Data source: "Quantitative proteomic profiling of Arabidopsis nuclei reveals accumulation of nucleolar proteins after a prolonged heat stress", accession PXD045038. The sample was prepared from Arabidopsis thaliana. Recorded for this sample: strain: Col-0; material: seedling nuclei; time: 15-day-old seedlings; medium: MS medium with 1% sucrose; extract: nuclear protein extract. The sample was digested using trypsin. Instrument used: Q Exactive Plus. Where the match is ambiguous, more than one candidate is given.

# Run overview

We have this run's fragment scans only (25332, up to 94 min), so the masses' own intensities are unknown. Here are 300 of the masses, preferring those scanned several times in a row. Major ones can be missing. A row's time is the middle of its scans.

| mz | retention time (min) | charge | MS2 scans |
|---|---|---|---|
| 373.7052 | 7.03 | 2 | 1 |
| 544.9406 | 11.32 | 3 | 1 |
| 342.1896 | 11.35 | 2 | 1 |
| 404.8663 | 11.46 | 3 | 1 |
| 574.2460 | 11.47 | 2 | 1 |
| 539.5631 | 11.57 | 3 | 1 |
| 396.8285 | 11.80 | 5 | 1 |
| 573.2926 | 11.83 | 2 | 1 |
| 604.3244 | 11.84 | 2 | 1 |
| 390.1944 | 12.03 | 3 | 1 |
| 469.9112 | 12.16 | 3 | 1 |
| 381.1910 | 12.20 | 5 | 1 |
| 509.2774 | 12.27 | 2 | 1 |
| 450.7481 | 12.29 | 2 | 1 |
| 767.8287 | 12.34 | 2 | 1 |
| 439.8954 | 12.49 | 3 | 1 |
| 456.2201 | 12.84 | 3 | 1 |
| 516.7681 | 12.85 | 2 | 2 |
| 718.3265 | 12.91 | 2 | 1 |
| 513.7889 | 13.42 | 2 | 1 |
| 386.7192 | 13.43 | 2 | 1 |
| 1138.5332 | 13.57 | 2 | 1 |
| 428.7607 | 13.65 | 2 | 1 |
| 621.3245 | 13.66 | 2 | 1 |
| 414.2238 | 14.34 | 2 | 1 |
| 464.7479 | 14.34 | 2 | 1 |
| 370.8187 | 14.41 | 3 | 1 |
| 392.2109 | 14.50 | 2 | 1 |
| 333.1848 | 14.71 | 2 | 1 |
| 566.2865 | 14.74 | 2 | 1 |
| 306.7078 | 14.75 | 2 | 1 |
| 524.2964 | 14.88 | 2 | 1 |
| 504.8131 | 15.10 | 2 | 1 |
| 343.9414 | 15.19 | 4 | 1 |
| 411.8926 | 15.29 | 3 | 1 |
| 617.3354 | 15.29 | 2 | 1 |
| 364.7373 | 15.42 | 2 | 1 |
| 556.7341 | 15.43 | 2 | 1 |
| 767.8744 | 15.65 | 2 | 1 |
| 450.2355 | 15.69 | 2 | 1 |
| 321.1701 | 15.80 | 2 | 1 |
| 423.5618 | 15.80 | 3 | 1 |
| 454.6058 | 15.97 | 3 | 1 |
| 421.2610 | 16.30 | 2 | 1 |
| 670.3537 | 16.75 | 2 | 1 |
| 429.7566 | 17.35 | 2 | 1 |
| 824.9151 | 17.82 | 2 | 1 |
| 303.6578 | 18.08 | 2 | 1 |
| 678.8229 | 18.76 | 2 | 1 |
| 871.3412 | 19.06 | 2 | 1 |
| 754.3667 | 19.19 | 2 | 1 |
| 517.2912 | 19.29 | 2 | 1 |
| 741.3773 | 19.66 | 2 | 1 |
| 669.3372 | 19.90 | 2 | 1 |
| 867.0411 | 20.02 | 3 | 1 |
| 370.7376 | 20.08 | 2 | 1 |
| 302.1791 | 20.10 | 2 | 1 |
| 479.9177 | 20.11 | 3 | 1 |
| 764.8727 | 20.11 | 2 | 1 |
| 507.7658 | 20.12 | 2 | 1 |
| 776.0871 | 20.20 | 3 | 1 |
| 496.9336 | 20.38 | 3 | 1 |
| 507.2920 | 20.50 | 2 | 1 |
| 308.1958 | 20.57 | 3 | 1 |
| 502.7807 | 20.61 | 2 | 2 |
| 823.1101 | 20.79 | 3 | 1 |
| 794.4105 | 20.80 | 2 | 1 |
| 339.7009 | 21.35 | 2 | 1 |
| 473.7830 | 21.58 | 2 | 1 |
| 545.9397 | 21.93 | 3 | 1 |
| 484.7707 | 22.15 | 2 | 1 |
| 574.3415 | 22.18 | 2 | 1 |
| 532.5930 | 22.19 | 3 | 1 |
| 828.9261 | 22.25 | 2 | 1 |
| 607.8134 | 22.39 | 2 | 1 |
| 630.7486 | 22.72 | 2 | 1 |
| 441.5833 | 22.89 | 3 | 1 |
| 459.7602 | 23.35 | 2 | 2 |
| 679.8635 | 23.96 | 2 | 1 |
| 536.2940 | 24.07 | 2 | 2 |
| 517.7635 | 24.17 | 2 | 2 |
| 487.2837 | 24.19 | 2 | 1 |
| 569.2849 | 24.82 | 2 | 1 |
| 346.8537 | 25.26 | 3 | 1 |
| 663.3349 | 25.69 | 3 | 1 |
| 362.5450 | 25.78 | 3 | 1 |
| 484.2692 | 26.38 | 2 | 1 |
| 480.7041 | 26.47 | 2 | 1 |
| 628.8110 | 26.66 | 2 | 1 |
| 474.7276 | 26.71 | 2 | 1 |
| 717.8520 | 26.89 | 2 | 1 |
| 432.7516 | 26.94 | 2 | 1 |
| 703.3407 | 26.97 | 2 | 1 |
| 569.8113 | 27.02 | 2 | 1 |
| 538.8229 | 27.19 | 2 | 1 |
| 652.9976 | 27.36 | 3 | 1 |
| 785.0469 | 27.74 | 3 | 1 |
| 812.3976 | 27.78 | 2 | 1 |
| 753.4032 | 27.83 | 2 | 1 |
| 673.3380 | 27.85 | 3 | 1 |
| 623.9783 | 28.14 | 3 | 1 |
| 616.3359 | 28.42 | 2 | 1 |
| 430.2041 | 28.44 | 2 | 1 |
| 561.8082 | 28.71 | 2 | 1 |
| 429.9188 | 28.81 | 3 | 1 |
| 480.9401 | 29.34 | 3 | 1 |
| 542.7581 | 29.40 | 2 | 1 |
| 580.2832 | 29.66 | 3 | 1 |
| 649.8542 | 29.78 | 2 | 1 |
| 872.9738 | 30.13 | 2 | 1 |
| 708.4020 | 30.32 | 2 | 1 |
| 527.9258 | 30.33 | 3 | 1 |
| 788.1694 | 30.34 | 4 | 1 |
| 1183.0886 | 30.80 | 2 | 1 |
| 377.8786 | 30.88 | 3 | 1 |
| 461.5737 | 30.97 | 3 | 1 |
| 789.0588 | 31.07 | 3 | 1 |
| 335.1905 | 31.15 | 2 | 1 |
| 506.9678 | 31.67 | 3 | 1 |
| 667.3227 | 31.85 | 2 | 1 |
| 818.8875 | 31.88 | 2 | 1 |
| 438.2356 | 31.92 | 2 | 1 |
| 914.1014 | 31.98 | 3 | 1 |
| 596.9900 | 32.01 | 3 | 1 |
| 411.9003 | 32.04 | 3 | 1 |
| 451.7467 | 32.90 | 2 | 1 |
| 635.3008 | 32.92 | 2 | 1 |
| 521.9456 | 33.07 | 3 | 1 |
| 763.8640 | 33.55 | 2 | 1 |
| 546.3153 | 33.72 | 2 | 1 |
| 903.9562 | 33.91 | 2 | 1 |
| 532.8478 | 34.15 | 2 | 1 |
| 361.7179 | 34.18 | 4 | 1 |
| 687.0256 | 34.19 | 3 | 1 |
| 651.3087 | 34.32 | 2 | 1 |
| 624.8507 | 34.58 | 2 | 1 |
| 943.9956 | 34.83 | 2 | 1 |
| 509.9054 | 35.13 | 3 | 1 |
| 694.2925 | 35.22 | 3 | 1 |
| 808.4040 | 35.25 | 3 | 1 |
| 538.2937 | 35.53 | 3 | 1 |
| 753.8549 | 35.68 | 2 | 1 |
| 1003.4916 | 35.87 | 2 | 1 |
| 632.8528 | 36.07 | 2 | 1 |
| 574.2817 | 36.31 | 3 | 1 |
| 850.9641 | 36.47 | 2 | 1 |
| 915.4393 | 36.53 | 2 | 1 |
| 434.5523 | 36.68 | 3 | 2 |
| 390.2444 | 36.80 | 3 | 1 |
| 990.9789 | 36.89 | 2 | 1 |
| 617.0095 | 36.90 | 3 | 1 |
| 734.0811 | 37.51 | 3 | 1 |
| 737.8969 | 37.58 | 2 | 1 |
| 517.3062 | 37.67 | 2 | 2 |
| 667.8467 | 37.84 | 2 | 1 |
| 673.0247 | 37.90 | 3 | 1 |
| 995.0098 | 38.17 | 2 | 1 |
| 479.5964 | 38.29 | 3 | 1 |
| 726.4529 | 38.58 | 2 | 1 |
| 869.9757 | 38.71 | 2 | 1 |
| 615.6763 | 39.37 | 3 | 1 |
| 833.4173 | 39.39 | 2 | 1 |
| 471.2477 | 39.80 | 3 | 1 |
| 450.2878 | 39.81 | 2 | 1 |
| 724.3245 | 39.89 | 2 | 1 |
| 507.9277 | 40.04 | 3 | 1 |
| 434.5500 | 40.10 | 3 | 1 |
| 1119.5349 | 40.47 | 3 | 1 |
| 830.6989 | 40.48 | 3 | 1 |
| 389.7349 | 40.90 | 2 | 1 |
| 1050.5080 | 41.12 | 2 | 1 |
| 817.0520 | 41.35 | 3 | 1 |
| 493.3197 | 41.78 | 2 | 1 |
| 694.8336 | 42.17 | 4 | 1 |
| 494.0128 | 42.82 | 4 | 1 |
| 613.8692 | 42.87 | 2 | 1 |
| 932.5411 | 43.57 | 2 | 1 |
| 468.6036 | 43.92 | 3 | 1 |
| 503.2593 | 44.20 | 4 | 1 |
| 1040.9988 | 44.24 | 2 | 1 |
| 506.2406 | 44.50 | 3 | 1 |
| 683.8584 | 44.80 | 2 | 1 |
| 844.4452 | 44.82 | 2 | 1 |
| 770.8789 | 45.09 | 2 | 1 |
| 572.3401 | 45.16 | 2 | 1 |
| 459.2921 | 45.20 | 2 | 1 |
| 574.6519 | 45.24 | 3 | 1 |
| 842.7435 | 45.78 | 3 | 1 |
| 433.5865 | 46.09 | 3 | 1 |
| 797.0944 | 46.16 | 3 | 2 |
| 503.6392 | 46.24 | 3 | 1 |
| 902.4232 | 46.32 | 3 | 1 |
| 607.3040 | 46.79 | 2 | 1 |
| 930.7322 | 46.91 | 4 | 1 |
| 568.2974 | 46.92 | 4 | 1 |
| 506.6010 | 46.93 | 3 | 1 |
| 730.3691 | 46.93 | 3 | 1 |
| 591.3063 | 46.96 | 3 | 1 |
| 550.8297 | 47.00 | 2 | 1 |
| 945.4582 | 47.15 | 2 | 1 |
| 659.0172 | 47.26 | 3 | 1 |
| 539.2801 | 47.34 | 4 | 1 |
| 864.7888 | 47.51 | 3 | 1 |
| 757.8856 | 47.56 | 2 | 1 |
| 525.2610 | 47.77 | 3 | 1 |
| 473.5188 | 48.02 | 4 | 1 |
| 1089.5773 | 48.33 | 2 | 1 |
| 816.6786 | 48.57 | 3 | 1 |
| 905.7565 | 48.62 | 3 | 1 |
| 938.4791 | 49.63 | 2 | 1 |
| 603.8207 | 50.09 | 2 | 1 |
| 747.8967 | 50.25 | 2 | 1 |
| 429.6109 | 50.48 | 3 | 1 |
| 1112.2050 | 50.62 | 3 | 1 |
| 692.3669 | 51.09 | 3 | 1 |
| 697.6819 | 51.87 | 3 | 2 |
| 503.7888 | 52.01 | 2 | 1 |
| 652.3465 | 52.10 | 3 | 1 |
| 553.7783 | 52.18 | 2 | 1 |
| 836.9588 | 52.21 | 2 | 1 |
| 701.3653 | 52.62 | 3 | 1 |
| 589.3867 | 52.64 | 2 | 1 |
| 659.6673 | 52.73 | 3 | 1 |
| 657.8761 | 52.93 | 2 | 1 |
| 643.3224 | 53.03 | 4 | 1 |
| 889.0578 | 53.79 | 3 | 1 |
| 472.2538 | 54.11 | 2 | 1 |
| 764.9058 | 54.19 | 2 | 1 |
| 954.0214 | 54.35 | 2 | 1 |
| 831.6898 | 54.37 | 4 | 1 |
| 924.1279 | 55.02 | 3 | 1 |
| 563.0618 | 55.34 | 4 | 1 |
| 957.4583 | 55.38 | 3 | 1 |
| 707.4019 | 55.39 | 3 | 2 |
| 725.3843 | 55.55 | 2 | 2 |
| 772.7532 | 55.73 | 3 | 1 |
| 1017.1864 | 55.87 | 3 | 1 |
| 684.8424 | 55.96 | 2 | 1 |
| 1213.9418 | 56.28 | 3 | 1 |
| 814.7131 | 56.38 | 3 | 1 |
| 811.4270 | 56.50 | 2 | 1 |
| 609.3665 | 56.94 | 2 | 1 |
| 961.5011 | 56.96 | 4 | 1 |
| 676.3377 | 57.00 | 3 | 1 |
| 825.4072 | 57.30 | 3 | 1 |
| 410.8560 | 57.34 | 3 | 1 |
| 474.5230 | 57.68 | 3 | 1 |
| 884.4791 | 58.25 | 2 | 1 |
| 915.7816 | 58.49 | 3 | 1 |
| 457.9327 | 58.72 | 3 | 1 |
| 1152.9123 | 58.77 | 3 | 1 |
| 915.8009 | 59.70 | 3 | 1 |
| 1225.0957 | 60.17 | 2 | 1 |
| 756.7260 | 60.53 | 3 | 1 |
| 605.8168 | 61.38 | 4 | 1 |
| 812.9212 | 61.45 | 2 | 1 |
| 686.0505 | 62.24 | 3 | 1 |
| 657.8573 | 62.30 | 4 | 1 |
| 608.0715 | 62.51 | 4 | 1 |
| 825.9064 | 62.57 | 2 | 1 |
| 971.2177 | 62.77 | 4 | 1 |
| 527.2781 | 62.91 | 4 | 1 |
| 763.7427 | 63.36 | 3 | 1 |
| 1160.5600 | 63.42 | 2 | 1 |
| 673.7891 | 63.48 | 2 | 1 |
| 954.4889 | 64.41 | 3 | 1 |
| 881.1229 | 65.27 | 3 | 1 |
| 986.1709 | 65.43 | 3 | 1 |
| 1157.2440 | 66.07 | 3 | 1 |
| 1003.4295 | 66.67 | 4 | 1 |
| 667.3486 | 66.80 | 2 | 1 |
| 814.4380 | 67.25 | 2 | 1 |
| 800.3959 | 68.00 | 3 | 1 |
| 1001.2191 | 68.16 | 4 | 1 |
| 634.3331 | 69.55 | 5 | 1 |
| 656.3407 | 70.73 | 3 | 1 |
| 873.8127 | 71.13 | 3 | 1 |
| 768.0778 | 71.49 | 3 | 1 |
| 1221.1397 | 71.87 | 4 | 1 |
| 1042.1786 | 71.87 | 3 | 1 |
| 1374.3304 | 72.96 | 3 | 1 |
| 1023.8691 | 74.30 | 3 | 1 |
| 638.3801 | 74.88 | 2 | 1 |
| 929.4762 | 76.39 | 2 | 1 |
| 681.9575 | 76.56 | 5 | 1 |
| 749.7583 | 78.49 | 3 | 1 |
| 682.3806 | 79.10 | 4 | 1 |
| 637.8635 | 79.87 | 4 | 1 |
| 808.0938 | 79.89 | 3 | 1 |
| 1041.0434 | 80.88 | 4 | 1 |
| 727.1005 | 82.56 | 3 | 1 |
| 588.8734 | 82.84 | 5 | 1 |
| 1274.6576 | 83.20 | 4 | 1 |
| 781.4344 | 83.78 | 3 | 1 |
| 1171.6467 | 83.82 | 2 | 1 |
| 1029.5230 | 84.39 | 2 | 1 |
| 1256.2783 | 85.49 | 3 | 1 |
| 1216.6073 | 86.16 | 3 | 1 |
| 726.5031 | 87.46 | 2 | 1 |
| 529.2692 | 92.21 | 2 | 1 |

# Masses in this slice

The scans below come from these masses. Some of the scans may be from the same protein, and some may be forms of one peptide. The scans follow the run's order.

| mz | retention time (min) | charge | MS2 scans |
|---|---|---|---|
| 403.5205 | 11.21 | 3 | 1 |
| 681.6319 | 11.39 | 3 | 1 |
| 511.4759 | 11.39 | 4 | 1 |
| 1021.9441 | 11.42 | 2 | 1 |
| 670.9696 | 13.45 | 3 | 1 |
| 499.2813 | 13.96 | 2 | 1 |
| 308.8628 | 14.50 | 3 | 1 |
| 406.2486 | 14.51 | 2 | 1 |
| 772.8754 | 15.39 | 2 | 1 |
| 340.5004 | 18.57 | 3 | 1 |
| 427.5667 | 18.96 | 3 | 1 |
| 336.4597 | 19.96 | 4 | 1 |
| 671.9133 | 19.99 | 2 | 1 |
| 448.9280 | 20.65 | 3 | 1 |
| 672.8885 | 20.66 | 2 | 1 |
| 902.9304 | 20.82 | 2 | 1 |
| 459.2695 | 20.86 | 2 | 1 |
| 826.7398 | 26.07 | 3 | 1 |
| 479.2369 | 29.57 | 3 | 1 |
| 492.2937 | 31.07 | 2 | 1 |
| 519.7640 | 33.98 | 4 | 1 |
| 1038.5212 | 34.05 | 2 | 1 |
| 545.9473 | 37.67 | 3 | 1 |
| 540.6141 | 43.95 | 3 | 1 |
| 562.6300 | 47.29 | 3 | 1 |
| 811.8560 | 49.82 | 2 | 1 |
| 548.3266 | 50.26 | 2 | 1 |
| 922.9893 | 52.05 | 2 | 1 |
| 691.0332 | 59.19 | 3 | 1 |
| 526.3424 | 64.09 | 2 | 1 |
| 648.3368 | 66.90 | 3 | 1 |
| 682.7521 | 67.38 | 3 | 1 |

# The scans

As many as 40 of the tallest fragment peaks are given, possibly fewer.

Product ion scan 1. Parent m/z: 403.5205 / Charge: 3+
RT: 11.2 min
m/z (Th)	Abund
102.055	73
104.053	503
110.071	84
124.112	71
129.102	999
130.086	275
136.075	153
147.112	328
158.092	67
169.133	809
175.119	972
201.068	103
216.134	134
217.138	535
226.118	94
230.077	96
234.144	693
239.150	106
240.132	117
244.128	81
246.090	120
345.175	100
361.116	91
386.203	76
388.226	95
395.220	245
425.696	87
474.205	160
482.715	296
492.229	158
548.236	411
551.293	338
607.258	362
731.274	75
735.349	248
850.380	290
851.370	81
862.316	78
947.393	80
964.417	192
Peak assignments: [(147.112, "y1"), (234.144, "y2"), (492.229, "y4"), (607.258, "y5"), (735.349, "y6"), (850.380, "y7"), (425.696, "y7 2+"), (964.417, "y8"), (482.715, "y8 2+"), (548.236, "y9 2+"), (474.205, "b4"), (129.102, "y1-H2O"), (130.086, "y1-NH3"), (216.134, "y2-H2O"), (345.175, "y3-H2O"), (947.393, "y8-NH3"), (217.138, "a2"), (230.077, "int(ND)"), (244.128, "int(DK)"), (246.090, "int(MN)"), (361.116, "int(MND)"), (102.055, "Imm-E"), (104.053, "Imm-M")]
Rank 1: IMNDKDEESK (confidence 0.99)

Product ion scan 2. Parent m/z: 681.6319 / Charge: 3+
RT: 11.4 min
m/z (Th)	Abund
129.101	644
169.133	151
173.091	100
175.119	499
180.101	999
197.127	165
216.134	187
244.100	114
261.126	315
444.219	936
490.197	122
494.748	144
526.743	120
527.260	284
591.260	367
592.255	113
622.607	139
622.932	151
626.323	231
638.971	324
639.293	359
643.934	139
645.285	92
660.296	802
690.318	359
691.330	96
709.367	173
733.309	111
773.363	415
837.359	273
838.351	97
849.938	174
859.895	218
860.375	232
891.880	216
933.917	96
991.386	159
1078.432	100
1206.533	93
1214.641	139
Peak assignments: [(175.119, "y1"), (444.219, "y4"), (837.359, "y7"), (526.743, "y9 2+"), (591.260, "y10 2+"), (891.880, "y15 2+"), (643.934, "y16 3+"), (261.126, "b2"), (490.197, "b4"), (733.309, "b6"), (991.386, "b8"), (1078.432, "b9"), (1206.533, "b10"), (197.127, "b2-CH4SO"), (660.296, "b11-H2O 2+")]
Rank 1: IM[+15.9949]NDKDEESKMVM[+31.9898]PGDR (confidence 0.55); or IM[+15.9949]NDKDEESKM[+31.9898]VMPGDR (confidence 0.35)
Same sequence; the site is what is uncertain.

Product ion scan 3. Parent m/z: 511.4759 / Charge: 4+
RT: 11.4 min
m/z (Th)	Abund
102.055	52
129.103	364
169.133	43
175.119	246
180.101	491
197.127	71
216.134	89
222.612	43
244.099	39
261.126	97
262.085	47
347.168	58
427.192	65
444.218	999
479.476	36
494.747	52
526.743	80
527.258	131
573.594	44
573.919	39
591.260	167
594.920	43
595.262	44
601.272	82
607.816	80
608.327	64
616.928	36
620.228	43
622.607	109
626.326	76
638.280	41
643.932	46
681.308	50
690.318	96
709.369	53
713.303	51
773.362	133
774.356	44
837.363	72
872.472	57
Peak assignments: [(175.119, "y1"), (347.168, "y3"), (444.218, "y4"), (222.612, "y4 2+"), (837.363, "y7"), (526.743, "y9 2+"), (591.260, "y10 2+"), (713.303, "y12 2+"), (594.920, "y15 3+"), (643.932, "y16 3+"), (261.126, "b2"), (427.192, "y4-NH3"), (197.127, "b2-CH4SO"), (601.272, "b5-NH3"), (595.262, "b10-NH3 2+"), (216.134, "int(SK)"), (262.085, "int(M[+15.9949]N)"), (102.055, "Imm-E")]
Rank 1: IM[+15.9949]NDKDEESKMVM[+31.9898]PGDR (confidence 0.45); or IM[+15.9949]NDKDEESKM[+31.9898]VMPGDR (confidence 0.45)
Same sequence; the site is what is uncertain.

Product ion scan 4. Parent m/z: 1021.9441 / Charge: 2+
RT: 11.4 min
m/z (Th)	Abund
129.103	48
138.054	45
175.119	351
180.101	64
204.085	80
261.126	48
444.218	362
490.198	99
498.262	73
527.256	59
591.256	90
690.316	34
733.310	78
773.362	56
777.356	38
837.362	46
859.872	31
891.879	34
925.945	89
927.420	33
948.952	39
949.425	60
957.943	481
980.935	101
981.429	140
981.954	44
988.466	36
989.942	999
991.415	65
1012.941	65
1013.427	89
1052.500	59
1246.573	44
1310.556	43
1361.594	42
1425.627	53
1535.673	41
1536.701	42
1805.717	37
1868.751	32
Peak assignments: [(175.119, "y1"), (444.218, "y4"), (837.362, "y7"), (1052.500, "y9"), (1310.556, "y11"), (777.356, "y13 2+"), (891.879, "y15 2+"), (261.126, "b2"), (490.198, "b4"), (733.310, "b6"), (991.415, "b8"), (1868.751, "b16"), (1535.673, "y13-H2O"), (989.942, "precursor-CH4SO 2+"), (1012.941, "precursor-H2O 2+"), (1013.427, "precursor-NH3 2+")]
Rank 1: IM[+15.9949]NDKDEESKM[+31.9898]VMPGDR (confidence 0.20); or IM[+15.9949]NDKDEESKMVM[+31.9898]PGDR (confidence 0.20)
Same sequence; the site is what is uncertain.

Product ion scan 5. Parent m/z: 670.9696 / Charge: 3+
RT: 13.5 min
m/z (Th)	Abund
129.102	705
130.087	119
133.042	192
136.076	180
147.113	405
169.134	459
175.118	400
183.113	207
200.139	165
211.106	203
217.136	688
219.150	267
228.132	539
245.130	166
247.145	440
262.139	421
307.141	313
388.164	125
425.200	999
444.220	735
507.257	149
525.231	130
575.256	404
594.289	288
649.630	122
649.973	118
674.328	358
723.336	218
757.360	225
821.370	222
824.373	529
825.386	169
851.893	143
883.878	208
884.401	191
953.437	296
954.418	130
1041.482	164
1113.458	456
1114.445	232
Peak assignments: [(175.118, "y1"), (444.220, "y4"), (575.256, "y5"), (674.328, "y6"), (821.370, "y7"), (883.878, "y15 2+"), (245.130, "b2"), (757.360, "y7-CH4SO"), (217.136, "a2"), (649.630, "precursor-CH4SO 3+")]
Rank 1: IMNDKDEESKM[+15.9949]VMPGDR (confidence 0.90)
Another precursor seems to contribute: LNC[+57.0215]ETESSLC[+57.0215]K (2+), giving y1 147.113, b2 228.132, y2 307.141, b3 388.164, y4 507.257, y5 594.289, y7 824.373

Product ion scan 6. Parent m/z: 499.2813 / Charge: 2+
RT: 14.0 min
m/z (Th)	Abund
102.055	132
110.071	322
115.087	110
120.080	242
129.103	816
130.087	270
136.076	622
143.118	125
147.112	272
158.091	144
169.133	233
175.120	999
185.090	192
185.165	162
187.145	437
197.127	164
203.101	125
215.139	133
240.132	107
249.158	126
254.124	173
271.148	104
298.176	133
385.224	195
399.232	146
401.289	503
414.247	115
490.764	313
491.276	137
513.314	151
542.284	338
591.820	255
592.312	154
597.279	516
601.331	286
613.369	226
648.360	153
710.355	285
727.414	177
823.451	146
Peak assignments: [(175.120, "y1"), (401.289, "y3"), (613.369, "y5"), (727.414, "y6"), (271.148, "b2"), (597.279, "b5"), (710.355, "b6"), (823.451, "b7"), (158.091, "y1-NH3"), (254.124, "b2-NH3"), (490.764, "precursor-NH3 2+")]
Rank 1: NRNPDLIR (confidence 0.98)

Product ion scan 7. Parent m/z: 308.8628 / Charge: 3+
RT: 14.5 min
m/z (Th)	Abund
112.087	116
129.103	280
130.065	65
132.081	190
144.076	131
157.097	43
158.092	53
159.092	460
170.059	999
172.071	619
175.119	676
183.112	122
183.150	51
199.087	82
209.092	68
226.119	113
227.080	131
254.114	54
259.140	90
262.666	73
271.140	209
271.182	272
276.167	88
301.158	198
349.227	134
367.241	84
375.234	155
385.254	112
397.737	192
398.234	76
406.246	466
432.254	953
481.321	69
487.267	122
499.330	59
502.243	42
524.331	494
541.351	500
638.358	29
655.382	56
Peak assignments: [(175.119, "y1"), (541.351, "y4"), (271.182, "y4 2+"), (349.227, "y6 2+"), (406.246, "y7 2+"), (158.092, "y1-NH3"), (524.331, "y4-NH3"), (262.666, "y4-NH3 2+"), (397.737, "y7-NH3 2+"), (271.140, "int(NGV)"), (112.087, "Imm-R-NH3")]
Rank 1: INGVPLRR (confidence 0.99)

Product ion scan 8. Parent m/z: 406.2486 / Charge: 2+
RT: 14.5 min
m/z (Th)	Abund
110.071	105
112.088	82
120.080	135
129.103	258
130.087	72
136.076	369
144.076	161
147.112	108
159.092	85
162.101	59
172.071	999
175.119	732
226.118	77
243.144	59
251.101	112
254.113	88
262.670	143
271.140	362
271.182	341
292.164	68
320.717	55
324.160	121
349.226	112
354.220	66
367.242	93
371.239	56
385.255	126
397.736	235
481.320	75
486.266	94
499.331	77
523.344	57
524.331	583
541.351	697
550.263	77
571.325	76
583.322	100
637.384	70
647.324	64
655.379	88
Relative to scan 7, this peptide measures about 113.08 Da lighter. The peaks in common include scan 7's y1, y4, y4 2+ and y6 2+.
Peak assignments: [(175.119, "y1"), (541.351, "y4"), (271.182, "y4 2+"), (320.717, "y5 2+"), (349.226, "y6 2+"), (172.071, "b2"), (271.140, "b3"), (637.384, "b6"), (523.344, "y4-H2O"), (524.331, "y4-NH3"), (262.670, "y4-NH3 2+"), (254.113, "b3-NH3"), (144.076, "a2"), (243.144, "a3"), (397.736, "precursor-NH3 2+"), (367.242, "int(PLR)"), (112.088, "Imm-R-NH3")]
Rank 1: NGVPLRR (confidence 0.85)

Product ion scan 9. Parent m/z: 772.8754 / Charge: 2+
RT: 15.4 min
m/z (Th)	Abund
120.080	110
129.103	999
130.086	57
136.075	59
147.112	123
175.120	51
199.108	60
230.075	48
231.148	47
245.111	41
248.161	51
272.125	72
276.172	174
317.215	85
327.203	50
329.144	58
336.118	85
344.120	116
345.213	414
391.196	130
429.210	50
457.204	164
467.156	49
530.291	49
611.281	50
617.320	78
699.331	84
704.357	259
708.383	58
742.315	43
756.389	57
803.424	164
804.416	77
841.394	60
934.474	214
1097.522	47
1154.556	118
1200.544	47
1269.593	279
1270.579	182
Peak assignments: [(147.112, "y1"), (248.161, "y2"), (345.213, "y3"), (530.291, "y5"), (617.320, "y6"), (704.357, "y7"), (803.424, "y8"), (934.474, "y9"), (1097.522, "y10"), (1154.556, "y11"), (1269.593, "y12"), (699.331, "y13 2+"), (276.172, "b2"), (391.196, "b3"), (611.281, "b5"), (742.315, "b6"), (841.394, "b7"), (1200.544, "b11"), (129.103, "y1-H2O"), (130.086, "y1-NH3"), (327.203, "y3-H2O"), (199.108, "int(PT)"), (336.118, "int(DGY)"), (467.156, "int(DGYM)"), (120.080, "Imm-F"), (136.075, "Imm-Y")]
Rank 1: FKDGYMVSSGQPTK (confidence 0.99)

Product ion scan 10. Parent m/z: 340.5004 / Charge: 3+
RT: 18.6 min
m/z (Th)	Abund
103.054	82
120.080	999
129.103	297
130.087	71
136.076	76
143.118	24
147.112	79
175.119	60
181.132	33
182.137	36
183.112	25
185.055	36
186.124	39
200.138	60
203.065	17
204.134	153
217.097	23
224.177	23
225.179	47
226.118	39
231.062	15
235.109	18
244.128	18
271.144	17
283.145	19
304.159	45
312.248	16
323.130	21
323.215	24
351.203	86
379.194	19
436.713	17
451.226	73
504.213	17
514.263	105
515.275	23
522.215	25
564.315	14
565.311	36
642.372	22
Peak assignments: [(147.112, "y1"), (204.134, "y2"), (351.203, "y3"), (514.263, "y4"), (642.372, "y5"), (379.194, "y6 2+"), (436.713, "y7 2+"), (129.103, "y1-H2O"), (130.087, "y1-NH3"), (186.124, "y2-H2O"), (235.109, "a2"), (203.065, "int(DD-CO)"), (231.062, "int(DD)"), (244.128, "int(DK)"), (120.080, "Imm-F"), (136.076, "Imm-Y")]
Rank 1: FDDKYFGK (confidence 0.99)

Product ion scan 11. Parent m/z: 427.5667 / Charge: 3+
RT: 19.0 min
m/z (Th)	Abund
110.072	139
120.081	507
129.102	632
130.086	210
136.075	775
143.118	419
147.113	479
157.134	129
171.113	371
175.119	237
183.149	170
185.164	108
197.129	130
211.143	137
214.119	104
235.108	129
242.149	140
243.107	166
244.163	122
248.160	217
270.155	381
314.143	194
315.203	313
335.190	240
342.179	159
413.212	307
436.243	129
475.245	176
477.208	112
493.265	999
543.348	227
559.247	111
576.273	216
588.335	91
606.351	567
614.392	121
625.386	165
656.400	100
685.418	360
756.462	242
Peak assignments: [(147.113, "y1"), (248.160, "y2"), (335.190, "y3"), (436.243, "y4"), (493.265, "y5"), (606.351, "y6"), (214.119, "b2"), (342.179, "b3"), (413.212, "b4"), (576.273, "b5"), (129.102, "y1-H2O"), (130.086, "y1-NH3"), (475.245, "y5-H2O"), (588.335, "y6-H2O"), (559.247, "b5-NH3"), (143.118, "int(IG-CO)"), (171.113, "int(IG)"), (235.108, "int(AY)"), (477.208, "int(NQAY)"), (136.075, "Imm-Y")]
Rank 1: VNQAYVIGTSTK (confidence 0.99)

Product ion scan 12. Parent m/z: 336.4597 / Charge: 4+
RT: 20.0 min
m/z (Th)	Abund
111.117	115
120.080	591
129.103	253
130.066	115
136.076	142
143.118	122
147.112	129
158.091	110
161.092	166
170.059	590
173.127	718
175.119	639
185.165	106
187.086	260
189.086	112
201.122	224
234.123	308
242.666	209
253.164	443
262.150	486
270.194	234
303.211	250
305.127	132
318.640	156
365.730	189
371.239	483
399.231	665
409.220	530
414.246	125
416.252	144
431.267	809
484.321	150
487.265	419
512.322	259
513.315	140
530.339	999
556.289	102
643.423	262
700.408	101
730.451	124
Peak assignments: [(175.119, "y1"), (303.211, "y2"), (431.267, "y3"), (530.339, "y4"), (643.423, "y5"), (730.451, "y6"), (365.730, "y6 2+"), (416.252, "y7 2+"), (270.194, "b2"), (399.231, "b3"), (512.322, "b4"), (700.408, "b6"), (158.091, "y1-NH3"), (414.246, "y3-NH3"), (513.315, "y4-NH3"), (253.164, "b2-NH3"), (371.239, "a3"), (484.321, "a4"), (161.092, "int(TS-CO)"), (173.127, "int(SL-CO)"), (189.086, "int(TS)"), (201.122, "int(SL)")]
Rank 1: IRELTSLVQKR (confidence 0.99)

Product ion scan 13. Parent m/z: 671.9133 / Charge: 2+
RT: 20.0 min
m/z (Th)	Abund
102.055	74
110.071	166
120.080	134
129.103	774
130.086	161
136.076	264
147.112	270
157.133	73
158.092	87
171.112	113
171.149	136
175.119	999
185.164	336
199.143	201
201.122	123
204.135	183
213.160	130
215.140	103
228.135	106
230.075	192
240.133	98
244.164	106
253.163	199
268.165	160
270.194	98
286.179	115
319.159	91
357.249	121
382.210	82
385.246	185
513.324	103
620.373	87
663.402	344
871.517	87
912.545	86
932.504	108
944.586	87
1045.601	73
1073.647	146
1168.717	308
Peak assignments: [(175.119, "y1"), (944.586, "y8"), (1073.647, "y9"), (270.194, "b2"), (912.545, "b8"), (1168.717, "b10"), (158.092, "y1-NH3"), (513.324, "y4-NH3"), (253.163, "b2-NH3"), (382.210, "b3-NH3"), (663.402, "precursor-NH3 2+"), (102.055, "Imm-E")]
Rank 1: IRELTSLVQKR (confidence 0.90)

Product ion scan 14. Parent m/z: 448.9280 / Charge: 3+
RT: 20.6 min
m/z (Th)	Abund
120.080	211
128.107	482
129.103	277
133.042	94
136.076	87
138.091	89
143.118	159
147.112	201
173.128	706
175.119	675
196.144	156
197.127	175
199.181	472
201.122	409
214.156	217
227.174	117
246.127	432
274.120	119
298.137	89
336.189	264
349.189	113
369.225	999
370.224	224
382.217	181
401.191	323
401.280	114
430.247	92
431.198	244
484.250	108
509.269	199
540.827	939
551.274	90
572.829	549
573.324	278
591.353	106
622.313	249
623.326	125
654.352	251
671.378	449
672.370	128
Peak assignments: [(175.119, "y1"), (401.280, "y3"), (572.829, "y9 2+"), (201.122, "b2"), (540.827, "y9-CH4SO 2+"), (173.128, "a2")]
Rank 1: VTPM[+15.9949]RTEIIIR (confidence 0.90)

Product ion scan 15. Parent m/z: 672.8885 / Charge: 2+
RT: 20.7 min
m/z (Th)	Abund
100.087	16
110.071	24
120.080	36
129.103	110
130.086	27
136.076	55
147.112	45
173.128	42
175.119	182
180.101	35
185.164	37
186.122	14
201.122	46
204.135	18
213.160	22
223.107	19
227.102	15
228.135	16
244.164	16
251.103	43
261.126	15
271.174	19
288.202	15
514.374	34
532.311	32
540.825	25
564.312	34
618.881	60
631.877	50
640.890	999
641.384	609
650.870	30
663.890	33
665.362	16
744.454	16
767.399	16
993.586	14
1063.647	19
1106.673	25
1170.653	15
Peak assignments: [(175.119, "y1"), (288.202, "y2"), (514.374, "y4"), (744.454, "y6"), (201.122, "b2"), (1170.653, "b10"), (271.174, "y2-NH3"), (564.312, "y9-NH3 2+"), (767.399, "b7-CH4SO"), (173.128, "a2"), (640.890, "precursor-CH4SO 2+"), (663.890, "precursor-H2O 2+")]
Rank 1: VTPM[+15.9949]RTEIIIR (confidence 0.99)

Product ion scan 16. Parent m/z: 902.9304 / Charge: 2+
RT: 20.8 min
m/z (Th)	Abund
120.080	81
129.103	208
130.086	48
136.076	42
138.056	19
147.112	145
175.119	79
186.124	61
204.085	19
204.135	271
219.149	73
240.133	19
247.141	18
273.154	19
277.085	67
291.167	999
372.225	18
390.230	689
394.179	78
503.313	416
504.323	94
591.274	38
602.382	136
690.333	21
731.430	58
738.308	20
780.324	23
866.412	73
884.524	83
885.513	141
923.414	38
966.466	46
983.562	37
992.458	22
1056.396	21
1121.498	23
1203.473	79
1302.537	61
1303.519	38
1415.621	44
Peak assignments: [(147.112, "y1"), (204.135, "y2"), (291.167, "y3"), (390.230, "y4"), (503.313, "y5"), (602.382, "y6"), (731.430, "y7"), (247.141, "b2"), (394.179, "b3"), (738.308, "b7"), (866.412, "b8"), (923.414, "b9"), (1203.473, "b11"), (1302.537, "b12"), (1415.621, "b13"), (129.103, "y1-H2O"), (130.086, "y1-NH3"), (186.124, "y2-H2O"), (273.154, "y3-H2O"), (372.225, "y4-H2O"), (1056.396, "b10-H2O"), (219.149, "a2"), (277.085, "int(M[+15.9949]E)"), (120.080, "Imm-F")]
Rank 1: FVM[+15.9949]ESGAKGC[+47.9847]EVIVSGK (confidence 0.90)

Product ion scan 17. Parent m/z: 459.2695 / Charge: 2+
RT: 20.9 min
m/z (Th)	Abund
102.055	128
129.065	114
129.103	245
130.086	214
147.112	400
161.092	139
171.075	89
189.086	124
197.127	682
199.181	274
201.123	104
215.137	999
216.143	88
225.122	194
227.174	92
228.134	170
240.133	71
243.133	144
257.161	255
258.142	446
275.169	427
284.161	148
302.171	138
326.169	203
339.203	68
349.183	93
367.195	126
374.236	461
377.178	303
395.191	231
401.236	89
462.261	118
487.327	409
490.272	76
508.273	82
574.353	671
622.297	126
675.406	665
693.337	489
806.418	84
Peak assignments: [(147.112, "y1"), (275.169, "y2"), (374.236, "y3"), (487.327, "y4"), (574.353, "y5"), (675.406, "y6"), (243.133, "b2"), (129.103, "y1-H2O"), (130.086, "y1-NH3"), (257.161, "y2-H2O"), (258.142, "y2-NH3"), (225.122, "b2-H2O"), (326.169, "b3-H2O"), (102.055, "a1"), (215.137, "a2"), (161.092, "int(TS-CO)"), (171.075, "int(TS-H2O)"), (189.086, "int(TS)"), (201.123, "int(SL)"), (228.134, "int(VQ)"), (284.161, "int(LTS-H2O)"), (302.171, "int(LTS)"), (401.236, "int(TSLV)")]
Rank 1: ELTSLVQK (confidence 0.99)

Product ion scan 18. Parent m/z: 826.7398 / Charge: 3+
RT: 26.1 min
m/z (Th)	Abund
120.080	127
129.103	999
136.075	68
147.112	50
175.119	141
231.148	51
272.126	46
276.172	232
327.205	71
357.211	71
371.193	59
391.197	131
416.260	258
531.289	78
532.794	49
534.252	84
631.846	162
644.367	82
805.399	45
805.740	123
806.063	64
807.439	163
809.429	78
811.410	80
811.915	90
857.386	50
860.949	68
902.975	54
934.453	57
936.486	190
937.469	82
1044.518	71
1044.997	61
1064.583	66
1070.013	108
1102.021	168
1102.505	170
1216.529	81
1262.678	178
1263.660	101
Peak assignments: [(175.119, "y1"), (416.260, "y4"), (531.289, "y5"), (644.367, "y6"), (807.439, "y7"), (936.486, "y8"), (1064.583, "y9"), (532.794, "y9 2+"), (1262.678, "y11"), (631.846, "y11 2+"), (811.410, "y15 2+"), (860.949, "y16 2+"), (934.453, "y17 2+"), (1044.518, "y19 2+"), (1102.021, "y20 2+"), (276.172, "b2"), (391.197, "b3"), (857.386, "b7"), (1216.529, "b11"), (327.205, "int(PTK)"), (371.193, "int(IDAA)"), (120.080, "Imm-F"), (136.075, "Imm-Y"), (811.915, "y15 2+ M+1")]
Rank 1: FKDGYM[+15.9949]VSSGQPTKEYIDAAVR (confidence 0.99)

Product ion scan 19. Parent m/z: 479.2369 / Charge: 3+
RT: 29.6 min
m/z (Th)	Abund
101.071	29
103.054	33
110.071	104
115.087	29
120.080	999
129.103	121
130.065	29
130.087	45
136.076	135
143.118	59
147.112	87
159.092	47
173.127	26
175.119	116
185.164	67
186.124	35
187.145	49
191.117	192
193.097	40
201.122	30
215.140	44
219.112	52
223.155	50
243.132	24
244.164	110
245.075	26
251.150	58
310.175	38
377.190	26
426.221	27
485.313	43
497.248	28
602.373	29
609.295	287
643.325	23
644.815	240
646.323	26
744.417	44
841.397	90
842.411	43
Peak assignments: [(175.119, "y1"), (841.397, "y6"), (609.295, "y9 2+"), (644.815, "y10 2+"), (219.112, "b2"), (191.117, "a2"), (377.190, "int(GYR)"), (101.071, "Imm-Q"), (120.080, "Imm-F"), (136.076, "Imm-Y")]
Rank 1: FAGYRPQFYMR (confidence 0.65)

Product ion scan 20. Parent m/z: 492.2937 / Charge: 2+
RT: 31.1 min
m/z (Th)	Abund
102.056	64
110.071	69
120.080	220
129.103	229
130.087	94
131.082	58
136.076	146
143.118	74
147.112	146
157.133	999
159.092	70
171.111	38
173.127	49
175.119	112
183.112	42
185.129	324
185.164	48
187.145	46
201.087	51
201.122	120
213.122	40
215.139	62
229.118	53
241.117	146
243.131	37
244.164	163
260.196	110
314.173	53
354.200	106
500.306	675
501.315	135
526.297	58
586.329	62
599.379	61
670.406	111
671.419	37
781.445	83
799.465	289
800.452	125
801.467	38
Peak assignments: [(147.112, "y1"), (260.196, "y2"), (599.379, "y5"), (670.406, "y6"), (799.465, "y7"), (185.129, "b2"), (314.173, "b3"), (129.103, "y1-H2O"), (130.087, "y1-NH3"), (781.445, "y7-H2O"), (157.133, "a2"), (201.087, "int(EA)"), (102.056, "Imm-E")]
Rank 1: AIEAIPELK (confidence 0.99)

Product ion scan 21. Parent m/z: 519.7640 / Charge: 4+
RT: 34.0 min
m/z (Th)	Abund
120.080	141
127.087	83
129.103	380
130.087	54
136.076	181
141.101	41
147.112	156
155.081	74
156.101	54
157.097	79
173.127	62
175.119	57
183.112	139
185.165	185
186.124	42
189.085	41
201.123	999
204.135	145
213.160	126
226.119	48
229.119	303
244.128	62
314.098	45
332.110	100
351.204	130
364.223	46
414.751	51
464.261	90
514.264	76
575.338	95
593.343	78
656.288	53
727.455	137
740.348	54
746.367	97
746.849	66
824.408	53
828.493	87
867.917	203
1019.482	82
Relative to scan 10, the neutral mass is about 1056.55 Da heavier. Recurring here: that scan's y1, y2, y3 and y4.
Peak assignments: [(147.112, "y1"), (204.135, "y2"), (351.204, "y3"), (514.264, "y4"), (1019.482, "y8"), (746.367, "y12 2+"), (824.408, "y14 2+"), (867.917, "y15 2+"), (229.119, "b2"), (129.103, "y1-H2O"), (130.087, "y1-NH3"), (186.124, "y2-H2O"), (740.348, "y6-NH3"), (201.123, "a2"), (157.097, "int(GV)"), (244.128, "int(DK)"), (120.080, "Imm-F"), (136.076, "Imm-Y")]
Rank 1: IDISGVNTEKFDDKYFGK (confidence 0.99)

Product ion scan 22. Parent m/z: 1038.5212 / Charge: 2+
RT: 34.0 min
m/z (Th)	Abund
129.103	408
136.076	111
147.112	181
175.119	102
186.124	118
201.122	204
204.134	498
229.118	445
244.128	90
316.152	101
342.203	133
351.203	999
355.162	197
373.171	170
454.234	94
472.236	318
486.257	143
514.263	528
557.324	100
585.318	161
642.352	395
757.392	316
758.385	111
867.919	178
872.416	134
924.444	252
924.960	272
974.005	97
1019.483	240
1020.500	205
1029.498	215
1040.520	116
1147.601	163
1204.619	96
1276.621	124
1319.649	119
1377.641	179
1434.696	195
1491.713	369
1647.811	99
The same neutral mass as scan 21, in a different charge state and at about the same time. The peaks in common include scan 21's b2, y1, y2, y3, y4, y8 and y15 2+.
Peak assignments: [(147.112, "y1"), (204.134, "y2"), (351.203, "y3"), (514.263, "y4"), (642.352, "y5"), (757.392, "y6"), (872.416, "y7"), (1019.483, "y8"), (1276.621, "y10"), (1491.713, "y12"), (1647.811, "y14"), (867.919, "y15 2+"), (229.118, "b2"), (342.203, "b3"), (486.257, "b5"), (585.318, "b6"), (1204.619, "b11"), (1319.649, "b12"), (129.103, "y1-H2O"), (186.124, "y2-H2O"), (1040.520, "b10-NH3"), (201.122, "a2"), (244.128, "int(DK)"), (316.152, "int(DIS)"), (373.171, "int(DISG)"), (136.076, "Imm-Y")]
Rank 1: IDISGVNTEKFDDKYFGK (confidence 0.99)

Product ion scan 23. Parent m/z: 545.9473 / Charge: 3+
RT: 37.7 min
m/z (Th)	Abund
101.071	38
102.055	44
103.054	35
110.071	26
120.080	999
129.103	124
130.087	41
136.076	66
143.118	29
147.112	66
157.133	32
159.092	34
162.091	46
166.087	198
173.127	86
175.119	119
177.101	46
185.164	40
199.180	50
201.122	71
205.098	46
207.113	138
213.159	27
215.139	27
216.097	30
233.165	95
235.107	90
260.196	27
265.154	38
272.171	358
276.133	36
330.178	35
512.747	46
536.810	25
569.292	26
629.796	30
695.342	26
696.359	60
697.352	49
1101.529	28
Peak assignments: [(166.087, "y1"), (265.154, "y2"), (235.107, "b2"), (629.796, "b11 2+"), (330.178, "b3-H2O"), (207.113, "a2"), (173.127, "int(SL-CO)"), (185.164, "int(LV-CO)"), (201.122, "int(SL)"), (213.159, "int(LV)"), (216.097, "int(SQ)"), (101.071, "Imm-Q"), (102.055, "Imm-E"), (110.071, "Imm-H"), (120.080, "Imm-F")]
Rank 1: FSLSQGM[+15.9949]KPHELVF (confidence 0.90)

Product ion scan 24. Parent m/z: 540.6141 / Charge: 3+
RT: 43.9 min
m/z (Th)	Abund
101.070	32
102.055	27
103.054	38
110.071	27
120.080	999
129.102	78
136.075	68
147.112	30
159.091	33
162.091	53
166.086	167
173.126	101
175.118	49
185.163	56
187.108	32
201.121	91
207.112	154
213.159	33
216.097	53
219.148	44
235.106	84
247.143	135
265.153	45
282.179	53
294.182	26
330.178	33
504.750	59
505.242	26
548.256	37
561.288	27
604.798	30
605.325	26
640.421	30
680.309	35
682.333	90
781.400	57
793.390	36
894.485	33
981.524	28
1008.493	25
Compared with scan 23, the neutral mass is about 16.00 Da lighter. Shared peaks include scan 23's b2, y1 and y2.
Peak assignments: [(166.086, "y1"), (265.153, "y2"), (235.106, "b2"), (247.143, "y2-H2O"), (330.178, "b3-H2O"), (207.112, "a2"), (185.163, "int(LV-CO)"), (201.121, "int(SL)"), (213.159, "int(LV)"), (216.097, "int(SQ)"), (101.070, "Imm-Q"), (102.055, "Imm-E"), (110.071, "Imm-H"), (120.080, "Imm-F")]
Rank 1: FSLSQGMKPHELVF (confidence 0.60)

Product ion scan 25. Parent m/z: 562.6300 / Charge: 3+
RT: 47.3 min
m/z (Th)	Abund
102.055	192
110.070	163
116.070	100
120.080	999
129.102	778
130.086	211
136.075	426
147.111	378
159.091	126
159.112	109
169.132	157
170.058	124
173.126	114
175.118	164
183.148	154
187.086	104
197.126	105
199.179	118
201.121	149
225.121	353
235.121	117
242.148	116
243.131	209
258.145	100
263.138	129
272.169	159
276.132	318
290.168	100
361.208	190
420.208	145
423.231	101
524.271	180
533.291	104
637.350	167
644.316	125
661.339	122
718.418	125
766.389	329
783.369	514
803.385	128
Peak assignments: [(147.111, "y1"), (290.168, "y2"), (361.208, "y3"), (524.271, "y4"), (637.350, "y5"), (766.389, "y6"), (423.231, "b3"), (129.102, "y1-H2O"), (130.086, "y1-NH3"), (102.055, "Imm-E"), (120.080, "Imm-F"), (136.075, "Imm-Y")]
Rank 1: FKFPVDSVELYAE[+14.0157]K (confidence 0.90)

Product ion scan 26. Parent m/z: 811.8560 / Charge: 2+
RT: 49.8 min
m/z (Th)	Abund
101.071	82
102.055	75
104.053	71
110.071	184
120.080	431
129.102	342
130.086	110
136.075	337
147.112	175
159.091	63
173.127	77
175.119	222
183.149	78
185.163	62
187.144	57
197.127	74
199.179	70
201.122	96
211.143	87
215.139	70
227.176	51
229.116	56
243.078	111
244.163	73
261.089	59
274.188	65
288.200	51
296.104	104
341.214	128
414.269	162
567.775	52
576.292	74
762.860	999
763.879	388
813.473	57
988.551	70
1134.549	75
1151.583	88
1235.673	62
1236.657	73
Peak assignments: none
Rank 1: no peptide assigned

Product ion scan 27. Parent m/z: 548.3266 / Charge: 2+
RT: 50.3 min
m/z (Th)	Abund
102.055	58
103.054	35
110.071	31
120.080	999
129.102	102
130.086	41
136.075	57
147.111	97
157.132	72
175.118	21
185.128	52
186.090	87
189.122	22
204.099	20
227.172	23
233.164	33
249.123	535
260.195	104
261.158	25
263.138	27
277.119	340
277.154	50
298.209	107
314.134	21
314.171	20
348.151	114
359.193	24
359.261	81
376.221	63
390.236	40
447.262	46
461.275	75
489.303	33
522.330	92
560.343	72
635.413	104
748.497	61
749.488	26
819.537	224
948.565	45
Peak assignments: [(147.111, "y1"), (260.195, "y2"), (359.261, "y3"), (522.330, "y4"), (635.413, "y5"), (748.497, "y6"), (819.537, "y7"), (948.565, "y8"), (277.119, "b2"), (348.151, "b3"), (129.102, "y1-H2O"), (130.086, "y1-NH3"), (249.123, "a2"), (157.132, "int(AI-CO)"), (185.128, "int(AI)"), (263.138, "int(YV)"), (277.154, "int(IY)"), (298.209, "int(AII)"), (314.171, "int(EAI)"), (376.221, "int(IYV)"), (390.236, "int(IIY)"), (461.275, "int(AIIY)"), (489.303, "int(IIYV)"), (102.055, "Imm-E"), (120.080, "Imm-F"), (136.075, "Imm-Y")]
Rank 1: FEAIIYVLK (confidence 0.99)

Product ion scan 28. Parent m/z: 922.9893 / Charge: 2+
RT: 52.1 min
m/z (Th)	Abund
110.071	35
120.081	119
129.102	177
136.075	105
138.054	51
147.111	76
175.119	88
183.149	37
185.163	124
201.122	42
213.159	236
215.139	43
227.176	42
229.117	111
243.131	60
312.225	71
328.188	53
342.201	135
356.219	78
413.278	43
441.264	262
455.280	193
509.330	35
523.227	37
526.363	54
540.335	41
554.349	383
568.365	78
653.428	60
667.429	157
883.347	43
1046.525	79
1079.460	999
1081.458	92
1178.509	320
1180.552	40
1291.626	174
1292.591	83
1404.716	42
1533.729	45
Peak assignments: [(175.119, "y1"), (523.227, "y4"), (883.347, "y7"), (1079.460, "y9"), (1178.509, "y10"), (1291.626, "y11"), (1404.716, "y12"), (1533.729, "y13"), (213.159, "b2"), (312.225, "b3"), (441.264, "b4"), (554.349, "b5"), (667.429, "b6"), (185.163, "a2"), (201.122, "int(VE-CO)"), (215.139, "int(EL-CO)"), (227.176, "int(LI)"), (229.117, "int(VE)"), (243.131, "int(EL)"), (342.201, "int(VEL)")]
Rank 1: IVVELIVPVAC[+57.0215]EQGM[+31.9898]R (confidence 0.85)

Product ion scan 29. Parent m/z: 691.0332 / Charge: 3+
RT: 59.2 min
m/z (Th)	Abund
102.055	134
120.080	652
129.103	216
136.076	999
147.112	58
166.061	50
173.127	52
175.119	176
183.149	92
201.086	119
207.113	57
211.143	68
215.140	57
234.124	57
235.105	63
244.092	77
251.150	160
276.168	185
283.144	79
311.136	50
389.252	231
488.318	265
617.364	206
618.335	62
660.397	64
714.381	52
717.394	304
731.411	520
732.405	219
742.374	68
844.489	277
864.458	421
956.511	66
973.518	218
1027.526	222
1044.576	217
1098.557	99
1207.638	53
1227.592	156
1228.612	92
Peak assignments: [(175.119, "y1"), (389.252, "y3"), (488.318, "y4"), (617.364, "y5"), (731.411, "y6"), (844.489, "y7"), (973.518, "y8"), (1044.576, "y9"), (1207.638, "y10"), (276.168, "b2"), (618.335, "b6"), (717.394, "b7"), (864.458, "b8"), (1027.526, "b9"), (1098.557, "b10"), (1227.592, "b11"), (714.381, "y6-NH3"), (956.511, "y8-NH3"), (201.086, "int(AE)"), (215.140, "int(LT)"), (244.092, "int(NE)"), (102.055, "Imm-E"), (120.080, "Imm-F"), (136.076, "Imm-Y")]
Rank 1: KFVADGVFYAELNEVLTR (confidence 0.99)

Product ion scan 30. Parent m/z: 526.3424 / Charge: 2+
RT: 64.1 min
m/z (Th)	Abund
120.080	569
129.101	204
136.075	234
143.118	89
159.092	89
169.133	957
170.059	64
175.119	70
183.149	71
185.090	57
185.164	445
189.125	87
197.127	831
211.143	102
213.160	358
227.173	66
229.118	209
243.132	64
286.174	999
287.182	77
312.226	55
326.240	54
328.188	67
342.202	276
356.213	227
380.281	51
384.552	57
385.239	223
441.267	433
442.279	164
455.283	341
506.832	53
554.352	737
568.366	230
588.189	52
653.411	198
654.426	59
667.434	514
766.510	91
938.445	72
Compared with scan 28, this peptide measures about 793.29 Da lighter. Shared peaks include that scan's b2, b3, b4, b5 and b6. Shifted by that mass: that scan's y9 to 286.174 (y3 here).
Peak assignments: [(189.125, "y2"), (286.174, "y3"), (385.239, "y4"), (213.160, "b2"), (312.226, "b3"), (441.267, "b4"), (554.352, "b5"), (667.434, "b6"), (766.510, "b7"), (185.164, "a2"), (169.133, "int(VP-CO)"), (197.127, "int(VP)"), (227.173, "int(LI)"), (229.118, "int(VE)"), (243.132, "int(EL)"), (326.240, "int(LIV)"), (342.202, "int(VEL)"), (356.213, "int(ELI)"), (455.283, "int(VELI)")]
Rank 1: IVVELIVPVA (confidence 0.99)

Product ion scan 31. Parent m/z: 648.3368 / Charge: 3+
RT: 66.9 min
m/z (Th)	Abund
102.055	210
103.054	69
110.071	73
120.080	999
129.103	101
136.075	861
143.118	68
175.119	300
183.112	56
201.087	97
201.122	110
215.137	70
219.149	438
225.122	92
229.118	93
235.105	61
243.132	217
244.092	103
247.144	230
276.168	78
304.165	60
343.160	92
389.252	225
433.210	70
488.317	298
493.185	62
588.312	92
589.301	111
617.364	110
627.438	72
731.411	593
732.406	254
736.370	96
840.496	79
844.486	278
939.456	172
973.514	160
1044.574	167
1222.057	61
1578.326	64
Compared with scan 29, this peptide measures about 128.09 Da lighter. Recurring here: that scan's y1, y3, y4, y5, y6, y7 and y9. Shifted by that mass: that scan's b7 to 589.301 (b6 here), b8 to 736.370 (b7 here).
Peak assignments: [(175.119, "y1"), (276.168, "y2"), (389.252, "y3"), (488.317, "y4"), (617.364, "y5"), (731.411, "y6"), (844.486, "y7"), (1044.574, "y9"), (247.144, "b2"), (433.210, "b4"), (589.301, "b6"), (736.370, "b7"), (219.149, "a2"), (201.087, "int(AE)"), (201.122, "int(EV-CO)"), (229.118, "int(EV)"), (243.132, "int(EL)"), (244.092, "int(NE)"), (304.165, "int(GVF)"), (343.160, "int(NEV)"), (102.055, "Imm-E"), (120.080, "Imm-F"), (136.075, "Imm-Y")]
Rank 1: FVADGVFYAELNEVLTR (confidence 0.99)

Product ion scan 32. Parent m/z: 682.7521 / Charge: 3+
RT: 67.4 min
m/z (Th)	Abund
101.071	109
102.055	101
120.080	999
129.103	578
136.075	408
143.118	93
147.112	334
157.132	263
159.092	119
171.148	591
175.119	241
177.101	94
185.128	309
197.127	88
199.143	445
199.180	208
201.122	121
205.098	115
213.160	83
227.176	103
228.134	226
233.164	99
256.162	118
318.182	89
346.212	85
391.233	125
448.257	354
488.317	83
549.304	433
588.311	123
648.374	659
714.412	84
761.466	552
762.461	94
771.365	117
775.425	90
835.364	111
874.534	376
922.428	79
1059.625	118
Peak assignments: [(147.112, "y1"), (391.233, "y3"), (448.257, "y4"), (549.304, "y5"), (648.374, "y6"), (761.466, "y7"), (874.534, "y8"), (199.143, "b2"), (346.212, "b3"), (1059.625, "b10"), (129.103, "y1-H2O"), (171.148, "a2"), (199.180, "int(LL-CO)"), (201.122, "int(LS)"), (213.160, "int(LV)"), (227.176, "int(LL)"), (101.071, "Imm-Q"), (120.080, "Imm-F")]
Rank 1: VVFLKQLSSGLLLVTGPFK (confidence 0.99)

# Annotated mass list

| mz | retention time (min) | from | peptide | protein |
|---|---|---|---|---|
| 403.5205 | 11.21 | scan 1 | IMNDKDEESK | TUFA |
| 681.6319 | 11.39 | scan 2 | IM[+15.9949]NDKDEESKMVM[+31.9898]PGDR (site uncertain) | TUFA |
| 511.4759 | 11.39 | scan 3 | IM[+15.9949]NDKDEESKMVM[+31.9898]PGDR (site uncertain) | TUFA |
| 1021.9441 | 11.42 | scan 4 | IM[+15.9949]NDKDEESKM[+31.9898]VMPGDR (only a guess) | TUFA, if the peptide is right |
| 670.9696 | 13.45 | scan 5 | IMNDKDEESKM[+15.9949]VMPGDR | TUFA |
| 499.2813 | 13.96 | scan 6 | NRNPDLIR | RPL6A (or a close relative) |
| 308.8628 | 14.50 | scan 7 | INGVPLRR | RPL6A (or a close relative) |
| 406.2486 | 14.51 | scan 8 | NGVPLRR | RPL6A (or a close relative) |
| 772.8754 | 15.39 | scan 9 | FKDGYMVSSGQPTK | RPS3A (or a close relative) |
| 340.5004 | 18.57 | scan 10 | FDDKYFGK | RPL6A (or a close relative) |
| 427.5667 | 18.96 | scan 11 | VNQAYVIGTSTK | RPL6A (or a close relative) |
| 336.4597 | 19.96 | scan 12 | IRELTSLVQKR | RPS3A (or a close relative) |
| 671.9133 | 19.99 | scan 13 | IRELTSLVQKR | RPS3A (or a close relative) |
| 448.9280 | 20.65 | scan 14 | VTPM[+15.9949]RTEIIIR | RPS3A (or a close relative) |
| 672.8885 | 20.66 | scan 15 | VTPM[+15.9949]RTEIIIR | RPS3A (or a close relative) |
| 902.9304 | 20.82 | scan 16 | FVM[+15.9949]ESGAKGC[+47.9847]EVIVSGK | RPS3A (or a close relative) |
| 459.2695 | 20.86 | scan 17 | ELTSLVQK | RPS3A (or a close relative) |
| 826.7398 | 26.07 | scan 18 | FKDGYM[+15.9949]VSSGQPTKEYIDAAVR | RPS3A (or a close relative) |
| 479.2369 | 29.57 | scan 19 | FAGYRPQFYMR (uncertain) | TUFA, if the peptide is right |
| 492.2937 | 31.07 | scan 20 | AIEAIPELK | a variant or close relative of RPL6A |
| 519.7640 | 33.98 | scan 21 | IDISGVNTEKFDDKYFGK | RPL6A |
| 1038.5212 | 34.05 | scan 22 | IDISGVNTEKFDDKYFGK | RPL6A |
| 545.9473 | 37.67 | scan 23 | FSLSQGM[+15.9949]KPHELVF | RPL6A |
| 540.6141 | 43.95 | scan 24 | FSLSQGMKPHELVF (uncertain) | RPL6A, if the peptide is right |
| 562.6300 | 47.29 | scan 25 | FKFPVDSVELYAE[+14.0157]K | RPS3A (or a close relative) |
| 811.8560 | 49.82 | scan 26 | no label | - |
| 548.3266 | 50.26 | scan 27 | FEAIIYVLK | TUFA |
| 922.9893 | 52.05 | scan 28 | IVVELIVPVAC[+57.0215]EQGM[+31.9898]R | TUFA |
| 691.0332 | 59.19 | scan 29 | KFVADGVFYAELNEVLTR | RPS3A (or a close relative) |
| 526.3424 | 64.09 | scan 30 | IVVELIVPVA | TUFA |
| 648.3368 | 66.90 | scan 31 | FVADGVFYAELNEVLTR | RPS3A (or a close relative) |
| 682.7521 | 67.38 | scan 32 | VVFLKQLSSGLLLVTGPFK | RPL6A |

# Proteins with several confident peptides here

- Scans 1, 2, 3, 5, 27, 28 and 30: 5 peptides of Elongation factor Tu, chloroplastic (TUFA, P17745). These scans cover residues 382-390, 422-438 and 441-456 of its 476 residues. Scans 4 and 19 may belong here too.
- Scans 6, 7, 8, 10, 11, 20, 21, 22, 23 and 32: 9 peptides of Large ribosomal subunit protein eL6z (RPL6A, Q9FZ76) or of its close relatives. Scan 24 may belong here too.
- Scans 9, 12, 13, 14, 15, 16, 17, 18, 25, 29 and 31: 9 peptides of Small ribosomal subunit protein uS3z (RPS3A, Q9SIP7). These scans cover residues 10-27, 41-51, 66-90, 125-141 and 152-173 of its 250 residues. Each could also come from a close relative.